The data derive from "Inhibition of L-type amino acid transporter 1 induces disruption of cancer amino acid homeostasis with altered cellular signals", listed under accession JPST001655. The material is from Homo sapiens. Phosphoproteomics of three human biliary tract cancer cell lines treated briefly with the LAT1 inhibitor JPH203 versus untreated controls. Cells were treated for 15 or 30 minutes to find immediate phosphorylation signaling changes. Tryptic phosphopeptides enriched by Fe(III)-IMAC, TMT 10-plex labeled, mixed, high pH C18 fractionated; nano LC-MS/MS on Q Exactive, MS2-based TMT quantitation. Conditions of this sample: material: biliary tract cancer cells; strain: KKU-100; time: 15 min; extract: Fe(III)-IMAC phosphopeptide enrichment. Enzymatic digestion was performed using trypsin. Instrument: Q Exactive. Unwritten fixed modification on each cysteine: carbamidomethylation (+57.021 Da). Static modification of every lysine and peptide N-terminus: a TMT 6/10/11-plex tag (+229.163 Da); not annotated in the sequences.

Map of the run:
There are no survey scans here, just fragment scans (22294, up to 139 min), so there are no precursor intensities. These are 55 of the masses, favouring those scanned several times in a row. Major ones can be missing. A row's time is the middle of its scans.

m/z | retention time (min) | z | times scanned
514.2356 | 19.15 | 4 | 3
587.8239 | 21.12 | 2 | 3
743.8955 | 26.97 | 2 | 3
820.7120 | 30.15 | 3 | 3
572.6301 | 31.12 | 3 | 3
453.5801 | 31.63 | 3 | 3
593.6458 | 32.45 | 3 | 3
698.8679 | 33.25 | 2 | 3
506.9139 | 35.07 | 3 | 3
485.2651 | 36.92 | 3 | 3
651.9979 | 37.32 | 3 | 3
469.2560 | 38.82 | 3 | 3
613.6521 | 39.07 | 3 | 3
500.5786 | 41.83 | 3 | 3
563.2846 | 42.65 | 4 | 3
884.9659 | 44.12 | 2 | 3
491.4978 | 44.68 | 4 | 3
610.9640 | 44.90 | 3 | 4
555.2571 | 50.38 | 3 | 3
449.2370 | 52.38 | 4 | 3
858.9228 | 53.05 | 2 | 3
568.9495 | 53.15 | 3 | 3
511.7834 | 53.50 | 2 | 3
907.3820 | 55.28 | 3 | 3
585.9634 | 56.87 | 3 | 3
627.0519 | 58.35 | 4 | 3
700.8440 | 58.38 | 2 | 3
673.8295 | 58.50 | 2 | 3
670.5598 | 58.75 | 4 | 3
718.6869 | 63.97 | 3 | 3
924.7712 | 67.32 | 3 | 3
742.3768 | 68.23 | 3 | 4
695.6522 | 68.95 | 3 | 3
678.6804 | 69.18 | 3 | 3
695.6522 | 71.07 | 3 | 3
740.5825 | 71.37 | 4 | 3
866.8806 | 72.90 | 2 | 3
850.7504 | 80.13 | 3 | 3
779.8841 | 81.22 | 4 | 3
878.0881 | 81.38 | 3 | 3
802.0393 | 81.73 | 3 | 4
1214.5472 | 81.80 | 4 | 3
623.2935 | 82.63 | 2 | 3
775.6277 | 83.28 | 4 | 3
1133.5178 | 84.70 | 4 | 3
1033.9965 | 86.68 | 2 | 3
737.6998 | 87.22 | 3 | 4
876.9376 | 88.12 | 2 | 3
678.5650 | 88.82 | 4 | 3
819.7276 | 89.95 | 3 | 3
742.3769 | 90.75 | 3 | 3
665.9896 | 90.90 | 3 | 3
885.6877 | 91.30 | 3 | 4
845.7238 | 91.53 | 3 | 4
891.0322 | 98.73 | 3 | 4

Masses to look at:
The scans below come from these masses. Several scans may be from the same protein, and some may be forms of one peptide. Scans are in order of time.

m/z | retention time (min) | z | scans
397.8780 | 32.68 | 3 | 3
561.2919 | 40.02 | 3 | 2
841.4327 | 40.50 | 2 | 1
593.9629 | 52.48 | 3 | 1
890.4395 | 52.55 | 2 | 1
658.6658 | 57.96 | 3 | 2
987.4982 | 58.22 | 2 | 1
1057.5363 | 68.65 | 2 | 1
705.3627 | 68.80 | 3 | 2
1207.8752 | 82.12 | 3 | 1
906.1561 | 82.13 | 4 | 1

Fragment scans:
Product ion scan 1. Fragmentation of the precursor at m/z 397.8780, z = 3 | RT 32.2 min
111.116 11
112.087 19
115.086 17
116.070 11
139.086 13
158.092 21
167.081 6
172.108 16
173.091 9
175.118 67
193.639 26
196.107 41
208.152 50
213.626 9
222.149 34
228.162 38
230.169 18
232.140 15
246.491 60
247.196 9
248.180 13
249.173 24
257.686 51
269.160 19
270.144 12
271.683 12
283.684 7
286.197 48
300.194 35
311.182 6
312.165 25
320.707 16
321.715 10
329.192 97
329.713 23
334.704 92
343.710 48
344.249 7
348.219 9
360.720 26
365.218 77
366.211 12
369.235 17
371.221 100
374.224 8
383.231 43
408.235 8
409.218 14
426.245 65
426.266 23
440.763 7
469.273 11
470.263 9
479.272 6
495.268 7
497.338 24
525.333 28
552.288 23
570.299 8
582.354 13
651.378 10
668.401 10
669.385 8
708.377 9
Best hit: RGVGS(+79.97)PPGR
Estimated confidence: secure
Lower-ranked matches: nothing close
From: Histone-lysine N-methyltransferase NSD2 (NSD2, O96028)
Assignments: 112.087 (imm(R-17)) | 158.092 (y1-17) | 175.118 (y1) | 193.639 (b1^2) | 213.626 (y4^2) | 222.149 (b2^2) | 230.169 (tag ion) | 232.140 (y2) | 271.683 (b3^2) | 300.194 (b4^2) | 311.182 (y3-18) | 312.165 (y3-17) | 329.192 (y3) | 334.704 (b5-98^2) | 365.218 (p-98^3) | 383.231 (b6-98^2) | 408.235 (y4-18) | 409.218 (y4-17) | 426.245 (y4) | 426.266 (b2-17) | 495.268 (y5-98) | 525.333 (b3-17) | 552.288 (y6-98) | 582.354 (b4-17) | 668.401 (b5-98) | 708.377 (y8-98)

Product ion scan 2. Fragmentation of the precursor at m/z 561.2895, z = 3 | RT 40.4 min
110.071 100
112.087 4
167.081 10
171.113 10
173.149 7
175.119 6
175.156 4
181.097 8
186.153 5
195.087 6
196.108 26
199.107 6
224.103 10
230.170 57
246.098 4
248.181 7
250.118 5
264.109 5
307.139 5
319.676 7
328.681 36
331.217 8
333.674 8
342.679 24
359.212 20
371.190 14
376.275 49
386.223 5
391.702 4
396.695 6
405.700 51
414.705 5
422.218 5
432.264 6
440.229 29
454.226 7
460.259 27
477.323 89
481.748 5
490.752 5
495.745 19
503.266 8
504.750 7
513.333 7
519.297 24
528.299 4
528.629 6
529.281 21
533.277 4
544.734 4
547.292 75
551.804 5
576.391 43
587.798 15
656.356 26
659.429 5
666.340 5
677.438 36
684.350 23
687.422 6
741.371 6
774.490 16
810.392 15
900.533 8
Best hit: ETSHGS(+79.97)PTVTK
Estimated confidence: secure
Lower-ranked matches: nothing close
From: Nuclear receptor coactivator 7 (NCOA7, Q8NI08)
Assignments: 110.071 (imm(H)) | 171.113 (int(PT-28)) | 181.097 (int(PT-18)) | 195.087 (int(HG)) | 199.107 (int(PT)) | 230.170 (tag ion) | 331.217 (a1) | 333.674 (b4-18^2) | 342.679 (b4^2) | 359.212 (b1) | 371.190 (b5^2) | 376.275 (y1) | 405.700 (b6-98^2) | 432.264 (a2) | 454.226 (b7-98^2) | 460.259 (b2) | 477.323 (y2) | 490.752 (y7-18^2) | 504.750 (b8-98^2) | 519.297 (a3) | 528.629 (p-98^3) | 529.281 (b3-18) | 544.734 (b8-18^2) | 547.292 (b3) | 576.391 (y3) | 656.356 (a4) | 659.429 (y4-18) | 666.340 (b4-18) | 677.438 (y4) | 684.350 (b4) | 741.371 (b5) | 774.490 (y5) | 810.392 (b6-98) | 900.533 (y7-98)

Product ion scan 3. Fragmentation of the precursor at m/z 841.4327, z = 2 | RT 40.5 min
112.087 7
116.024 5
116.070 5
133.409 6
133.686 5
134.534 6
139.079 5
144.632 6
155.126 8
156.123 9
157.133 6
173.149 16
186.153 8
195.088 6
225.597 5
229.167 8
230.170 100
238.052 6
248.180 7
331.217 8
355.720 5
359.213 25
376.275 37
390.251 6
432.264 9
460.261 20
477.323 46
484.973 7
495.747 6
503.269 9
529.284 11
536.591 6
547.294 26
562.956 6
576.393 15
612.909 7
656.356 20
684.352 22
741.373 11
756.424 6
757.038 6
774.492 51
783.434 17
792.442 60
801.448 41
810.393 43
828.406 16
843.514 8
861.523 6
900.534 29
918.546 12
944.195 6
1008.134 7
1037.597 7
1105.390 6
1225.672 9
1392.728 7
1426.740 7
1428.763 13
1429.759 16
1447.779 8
Same neutral mass as scan 2, in a different charge state and at about the same time. Recurring here: that scan's b2, b3, b4, b5, y1, y2, y3 and y5.
Best hit: ETSHGS(+79.97)PTVTK
Estimated confidence: probable
Lower-ranked matches: ETSHGSPT(+79.97)VTK, outside chance
From: Nuclear receptor coactivator 7 (NCOA7, Q8NI08)
Assignments, assuming the first: 195.088 (int(HG)) | 230.170 (tag ion) | 331.217 (a1) | 359.213 (b1) | 376.275 (y1) | 432.264 (a2) | 460.261 (b2) | 477.323 (y2) | 529.284 (b3-18) | 547.294 (b3) | 576.393 (y3) | 656.356 (a4) | 684.352 (b4) | 741.373 (b5) | 774.492 (y5) | 792.442 (p-98^2) | 810.393 (b6-98) | 843.514 (y6-98) | 900.534 (y7-98) | 1037.597 (y8-98) | 1225.672 (y10-98)

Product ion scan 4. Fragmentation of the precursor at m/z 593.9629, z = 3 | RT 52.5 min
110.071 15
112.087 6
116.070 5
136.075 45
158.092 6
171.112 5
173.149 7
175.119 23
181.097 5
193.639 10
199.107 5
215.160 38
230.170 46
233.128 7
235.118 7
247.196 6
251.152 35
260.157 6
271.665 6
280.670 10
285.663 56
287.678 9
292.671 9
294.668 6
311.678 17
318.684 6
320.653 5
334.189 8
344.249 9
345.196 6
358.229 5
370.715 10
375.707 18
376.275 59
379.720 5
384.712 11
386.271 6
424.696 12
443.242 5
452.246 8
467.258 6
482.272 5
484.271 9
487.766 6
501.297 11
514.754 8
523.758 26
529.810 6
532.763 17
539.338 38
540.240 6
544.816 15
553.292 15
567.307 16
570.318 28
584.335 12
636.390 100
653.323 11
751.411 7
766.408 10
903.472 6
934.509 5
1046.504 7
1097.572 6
Best hit: RDS(+79.97)PTYDPYK
Estimated confidence: secure
Lower-ranked matches: nothing close
From: CLK4-associating serine/arginine rich protein (CLASRP, Q8N2M8)
Assignments: 112.087 (imm(R-17)) | 136.075 (imm(Y)) | 171.112 (int(PT-28)) | 181.097 (int(PT-18)) | 193.639 (b1^2) | 199.107 (int(PT)) | 230.170 (tag ion) | 251.152 (b2^2) | 285.663 (b3-98^2) | 334.189 (b4-98^2) | 376.275 (y1) | 384.712 (b5-98^2) | 386.271 (b1) | 424.696 (b5-18^2) | 484.271 (b2-17) | 501.297 (b2) | 523.758 (b7-98^2) | 539.338 (y2) | 570.318 (b3-98) | 636.390 (y3) | 751.411 (y4) | 1046.504 (b7-98)

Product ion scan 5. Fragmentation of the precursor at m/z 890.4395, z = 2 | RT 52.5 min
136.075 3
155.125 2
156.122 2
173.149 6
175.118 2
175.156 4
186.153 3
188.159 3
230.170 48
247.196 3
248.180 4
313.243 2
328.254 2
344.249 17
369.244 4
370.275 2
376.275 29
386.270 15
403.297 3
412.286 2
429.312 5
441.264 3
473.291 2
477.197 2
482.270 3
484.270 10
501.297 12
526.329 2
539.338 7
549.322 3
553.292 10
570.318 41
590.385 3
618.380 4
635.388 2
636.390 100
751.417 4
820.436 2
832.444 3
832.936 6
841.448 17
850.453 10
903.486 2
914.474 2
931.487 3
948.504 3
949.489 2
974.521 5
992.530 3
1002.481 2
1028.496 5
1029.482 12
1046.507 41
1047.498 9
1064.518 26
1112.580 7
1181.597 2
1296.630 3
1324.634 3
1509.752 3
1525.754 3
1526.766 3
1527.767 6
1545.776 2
Same neutral mass as scan 4, at another charge and at about the same time. Recurring here: that scan's b1, b2, y1, y2, y3 and y4.
Best hit: RDS(+79.97)PTYDPYK
Estimated confidence: secure
Lower-ranked matches: nothing close
From: CLK4-associating serine/arginine rich protein (CLASRP, Q8N2M8)
Assignments: 136.075 (imm(Y)) | 230.170 (tag ion) | 376.275 (y1) | 386.270 (b1) | 477.197 (int(PTYD)) | 484.270 (b2-17) | 501.297 (b2) | 539.338 (y2) | 570.318 (b3-98) | 618.380 (y3-18) | 636.390 (y3) | 751.417 (y4) | 841.448 (p-98^2) | 914.474 (y5) | 931.487 (b6-98) | 1046.507 (b7-98) | 1112.580 (y7) | 1181.597 (y8-98) | 1296.630 (y9-98)

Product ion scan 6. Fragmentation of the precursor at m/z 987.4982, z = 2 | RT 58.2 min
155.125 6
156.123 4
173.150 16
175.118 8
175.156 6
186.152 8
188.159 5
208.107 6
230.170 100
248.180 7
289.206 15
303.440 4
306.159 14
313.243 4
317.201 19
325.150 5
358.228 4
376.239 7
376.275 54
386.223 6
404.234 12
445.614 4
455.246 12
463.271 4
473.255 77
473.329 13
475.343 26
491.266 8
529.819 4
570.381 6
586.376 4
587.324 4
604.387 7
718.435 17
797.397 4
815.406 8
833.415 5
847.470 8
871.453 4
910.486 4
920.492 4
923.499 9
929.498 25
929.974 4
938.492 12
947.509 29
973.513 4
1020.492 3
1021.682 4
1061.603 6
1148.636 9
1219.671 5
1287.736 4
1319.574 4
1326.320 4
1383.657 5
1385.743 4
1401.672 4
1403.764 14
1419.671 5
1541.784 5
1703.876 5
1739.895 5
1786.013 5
Best hit: SSSPS(+79.97)ASLTENEVK
Estimated confidence: uncertain
Lower-ranked matches: SSS(+79.97)PSASLTENEVK, outside chance
From: a variant or close relative of Histone-lysine N-methyltransferase NSD2 (NSD2, O96028)
Assignments, assuming the first: 230.170 (tag ion) | 289.206 (a1) | 317.201 (b1) | 376.239 (a2) | 376.275 (y1) | 386.223 (b2-18) | 404.234 (b2) | 463.271 (a3) | 473.255 (b3-18) | 475.343 (y2) | 491.266 (b3) | 586.376 (y3-18) | 604.387 (y3) | 718.435 (y4) | 815.406 (b7-98) | 847.470 (y5) | 1061.603 (y7) | 1148.636 (y8) | 1219.671 (y9) | 1385.743 (y11-98) | 1401.672 (b12-98)

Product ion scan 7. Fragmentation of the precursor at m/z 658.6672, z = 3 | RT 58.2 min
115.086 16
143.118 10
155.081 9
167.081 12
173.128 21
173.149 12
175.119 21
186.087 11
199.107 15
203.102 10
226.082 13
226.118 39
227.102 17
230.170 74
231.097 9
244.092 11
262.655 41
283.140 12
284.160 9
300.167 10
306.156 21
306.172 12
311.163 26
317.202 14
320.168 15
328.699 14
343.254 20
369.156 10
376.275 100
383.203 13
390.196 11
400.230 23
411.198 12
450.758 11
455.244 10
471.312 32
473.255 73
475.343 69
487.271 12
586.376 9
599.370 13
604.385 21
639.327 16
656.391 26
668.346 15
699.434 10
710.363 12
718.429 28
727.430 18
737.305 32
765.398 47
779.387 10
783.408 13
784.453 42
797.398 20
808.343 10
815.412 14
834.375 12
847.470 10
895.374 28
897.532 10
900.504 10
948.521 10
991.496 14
Best hit: SSS(+79.97)PSASLTENEVK
Estimated confidence: favoured
Lower-ranked matches: SS(+79.97)SPSASLTENEVK, outside chance
From: a variant or close relative of Histone-lysine N-methyltransferase NSD2 (NSD2, O96028)
Assignments, assuming the first: 230.170 (tag ion) | 317.202 (b1) | 376.275 (y1) | 473.255 (b3-98) | 475.343 (y2) | 586.376 (y3-18) | 604.385 (y3) | 718.429 (y4) | 737.305 (b5-18) | 808.343 (b6-18) | 815.412 (b7-98) | 847.470 (y5) | 895.374 (b7-18) | 948.521 (y6)

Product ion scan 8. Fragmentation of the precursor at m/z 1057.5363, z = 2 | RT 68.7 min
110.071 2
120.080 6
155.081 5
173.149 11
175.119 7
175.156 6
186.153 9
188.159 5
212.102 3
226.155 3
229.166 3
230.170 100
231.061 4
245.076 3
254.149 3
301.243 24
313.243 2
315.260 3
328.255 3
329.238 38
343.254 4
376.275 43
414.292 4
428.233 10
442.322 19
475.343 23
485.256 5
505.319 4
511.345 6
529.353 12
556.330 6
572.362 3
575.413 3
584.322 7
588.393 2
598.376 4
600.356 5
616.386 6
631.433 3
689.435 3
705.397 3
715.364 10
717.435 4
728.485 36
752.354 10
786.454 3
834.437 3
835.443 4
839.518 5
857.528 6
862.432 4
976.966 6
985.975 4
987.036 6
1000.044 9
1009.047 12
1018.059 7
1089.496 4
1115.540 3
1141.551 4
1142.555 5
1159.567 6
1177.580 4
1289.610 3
Best hit: VLSSTS(+79.97)EEDEPGVVK
Estimated confidence: probable
Lower-ranked matches: VLSST(+79.97)SEEDEPGVVK, outside chance
From: Nuclear receptor coactivator 7 (NCOA7, Q8NI08)
Assignments, assuming the first: 155.081 (int(PG)) | 230.170 (tag ion) | 245.076 (int(ED)) | 254.149 (int(PGV)) | 301.243 (a1) | 329.238 (b1) | 376.275 (y1) | 442.322 (b2) | 475.343 (y2) | 511.345 (b3-18) | 529.353 (b3) | 588.393 (a4) | 598.376 (b4-18) | 616.386 (b4) | 631.433 (y4) | 689.435 (a5) | 717.435 (b5) | 728.485 (y5) | 786.454 (b6-98) | 839.518 (y6-18) | 857.528 (y6) | 1159.567 (b9-98)

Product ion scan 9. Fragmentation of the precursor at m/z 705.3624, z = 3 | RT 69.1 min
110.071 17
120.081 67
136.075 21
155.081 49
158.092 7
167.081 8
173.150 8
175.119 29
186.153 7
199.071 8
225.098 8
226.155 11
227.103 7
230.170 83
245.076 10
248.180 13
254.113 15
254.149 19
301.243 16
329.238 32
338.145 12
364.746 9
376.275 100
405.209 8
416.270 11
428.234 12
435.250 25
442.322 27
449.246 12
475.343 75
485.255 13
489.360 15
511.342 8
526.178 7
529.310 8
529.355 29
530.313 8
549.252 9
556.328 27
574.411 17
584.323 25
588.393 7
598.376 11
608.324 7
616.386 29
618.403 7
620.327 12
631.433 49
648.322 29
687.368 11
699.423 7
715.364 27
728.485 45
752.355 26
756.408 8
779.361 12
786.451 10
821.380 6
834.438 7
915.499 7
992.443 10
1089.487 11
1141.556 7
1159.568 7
The same neutral mass as scan 8, at another charge and at about the same time. A modification may sit on another residue here, which would move the fragments between the two sites. The peaks in common include scan 8's b1, b2, b3, b4, y1, y2, y4 and y5.
Best hit: VLSST(+79.97)SEEDEPGVVK
Estimated confidence: uncertain
Lower-ranked matches: VLSSTS(+79.97)EEDEPGVVK, uncertain
From: Nuclear receptor coactivator 7 (NCOA7, Q8NI08)
Assignments, assuming the first: 230.170 (tag ion) | 254.149 (int(PGV)) | 301.243 (a1) | 329.238 (b1) | 364.746 (y5^2) | 376.275 (y1) | 442.322 (b2) | 475.343 (y2) | 511.342 (b3-18) | 529.355 (b3) | 574.411 (y3) | 588.393 (a4) | 598.376 (b4-18) | 616.386 (b4) | 631.433 (y4) | 699.423 (b5-98) | 728.485 (y5) | 786.451 (b6-98) | 915.499 (b7-98) | 1159.568 (b9-98)

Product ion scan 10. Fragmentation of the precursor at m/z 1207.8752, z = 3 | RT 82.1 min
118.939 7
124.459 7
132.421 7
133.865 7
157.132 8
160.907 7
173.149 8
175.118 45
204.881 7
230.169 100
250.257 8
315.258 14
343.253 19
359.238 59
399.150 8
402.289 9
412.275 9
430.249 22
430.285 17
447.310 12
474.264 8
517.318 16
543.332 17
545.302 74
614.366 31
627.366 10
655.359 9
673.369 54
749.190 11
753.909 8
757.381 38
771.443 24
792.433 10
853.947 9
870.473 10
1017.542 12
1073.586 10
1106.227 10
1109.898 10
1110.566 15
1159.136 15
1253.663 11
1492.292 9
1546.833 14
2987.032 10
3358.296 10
Best hit: LSSSS(+79.97)PGATVS(+79.97)PSSS(+79.97)DAEYDKLPDADLAR
Estimated confidence: outside chance
Lower-ranked matches: LSSSS(+79.97)PGATVS(+79.97)PSS(+79.97)SDAEYDKLPDADLAR, outside chance; LSSSS(+79.97)PGATVS(+79.97)PS(+79.97)SSDAEYDKLPDADLAR, outside chance; LSSSS(+79.97)PGAT(+79.97)VS(+79.97)PSSSDAEYDKLPDADLAR, outside chance
From: Nuclear receptor coactivator 7 (NCOA7, Q8NI08), if the peptide is right
Assignments, assuming the first: 175.118 (y1) | 230.169 (tag ion) | 315.258 (a1) | 343.253 (b1) | 359.238 (y3) | 399.150 (int(PDAD)) | 402.289 (a2) | 412.275 (b2-18) | 430.285 (b2) | 474.264 (y4) | 517.318 (b3) | 545.302 (y5) | 614.366 (y9^2) | 673.369 (b5-98) | 757.381 (y7) | 870.473 (y8)

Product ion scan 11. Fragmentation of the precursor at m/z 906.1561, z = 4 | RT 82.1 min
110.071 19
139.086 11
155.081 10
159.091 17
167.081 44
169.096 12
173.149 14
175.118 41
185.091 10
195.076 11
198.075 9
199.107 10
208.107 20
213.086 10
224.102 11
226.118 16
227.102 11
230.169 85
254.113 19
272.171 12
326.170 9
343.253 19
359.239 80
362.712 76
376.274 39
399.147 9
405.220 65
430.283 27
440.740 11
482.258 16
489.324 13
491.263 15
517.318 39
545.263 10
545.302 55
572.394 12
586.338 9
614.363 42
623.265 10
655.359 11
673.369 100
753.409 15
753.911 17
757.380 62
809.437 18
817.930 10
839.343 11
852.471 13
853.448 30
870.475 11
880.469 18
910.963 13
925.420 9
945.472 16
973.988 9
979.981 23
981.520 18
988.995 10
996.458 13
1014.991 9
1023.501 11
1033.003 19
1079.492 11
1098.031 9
Best hit: LSSSS(+79.97)PGATVS(+79.97)PSSS(+79.97)DAEYDKLPDADLAR
Estimated confidence: outside chance
Lower-ranked matches: LSSS(+79.97)SPGATVS(+79.97)PSSS(+79.97)DAEYDKLPDADLAR, outside chance; LSSSS(+79.97)PGAT(+79.97)VSPSSS(+79.97)DAEYDKLPDADLAR, outside chance; LSSSS(+79.97)PGATVSPS(+79.97)SS(+79.97)DAEYDKLPDADLAR, outside chance
From: Nuclear receptor coactivator 7 (NCOA7, Q8NI08), if the peptide is right
Assignments, assuming the first: 155.081 (int(PG)) | 167.081 (int(PS-18)) | 175.118 (y1) | 185.091 (int(PS)) | 213.086 (int(PD)) | 226.118 (int(PGA)) | 230.169 (tag ion) | 326.170 (int(LPD)) | 343.253 (b1) | 359.239 (y3) | 399.147 (int(PDAD)) | 430.283 (b2) | 489.324 (a3) | 517.318 (b3) | 545.302 (y5) | 586.338 (b4-18) | 614.363 (y9^2) | 673.369 (b5-98) | 753.409 (y11^2) | 753.911 (y11^2+i) | 757.380 (y7) | 817.930 (y12^2) | 853.448 (y13^2) | 910.963 (y14^2) | 925.420 (b7) | 945.472 (y15-98^2) | 988.995 (y16-98^2) | 996.458 (b8) | 1079.492 (b9-18)

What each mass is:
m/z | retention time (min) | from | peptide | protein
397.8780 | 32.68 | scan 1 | RGVGS(+79.97)PPGR | NSD2
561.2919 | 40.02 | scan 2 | ETSHGS(+79.97)PTVTK | NCOA7
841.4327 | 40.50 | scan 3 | ETSHGS(+79.97)PTVTK (site uncertain) | NCOA7
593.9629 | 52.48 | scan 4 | RDS(+79.97)PTYDPYK | CLASRP
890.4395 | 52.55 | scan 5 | RDS(+79.97)PTYDPYK | CLASRP
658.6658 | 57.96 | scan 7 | SSS(+79.97)PSASLTENEVK (site uncertain) | a variant or close relative of NSD2
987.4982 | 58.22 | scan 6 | SSSPS(+79.97)ASLTENEVK (site uncertain) | a variant or close relative of NSD2
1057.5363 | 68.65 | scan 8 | VLSSTS(+79.97)EEDEPGVVK (site uncertain) | NCOA7
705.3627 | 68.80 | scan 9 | VLSST(+79.97)SEEDEPGVVK (site uncertain) | NCOA7
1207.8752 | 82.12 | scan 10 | LSSSS(+79.97)PGATVS(+79.97)PSSS(+79.97)DAEYDKLPDADLAR (only a guess) | NCOA7, if the peptide is right
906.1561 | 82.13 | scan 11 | LSSSS(+79.97)PGATVS(+79.97)PSSS(+79.97)DAEYDKLPDADLAR (only a guess) | NCOA7, if the peptide is right

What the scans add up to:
- Scans 1, 6 and 7: 2 peptides of Histone-lysine N-methyltransferase NSD2 (NSD2, O96028) or of its close relatives.
- Scans 2, 3, 8 and 9: 2 peptides of Nuclear receptor coactivator 7 (NCOA7, Q8NI08). These scans cover residues 206-220 and 379-389 of its 942 residues. Scans 10 and 11 may belong here too.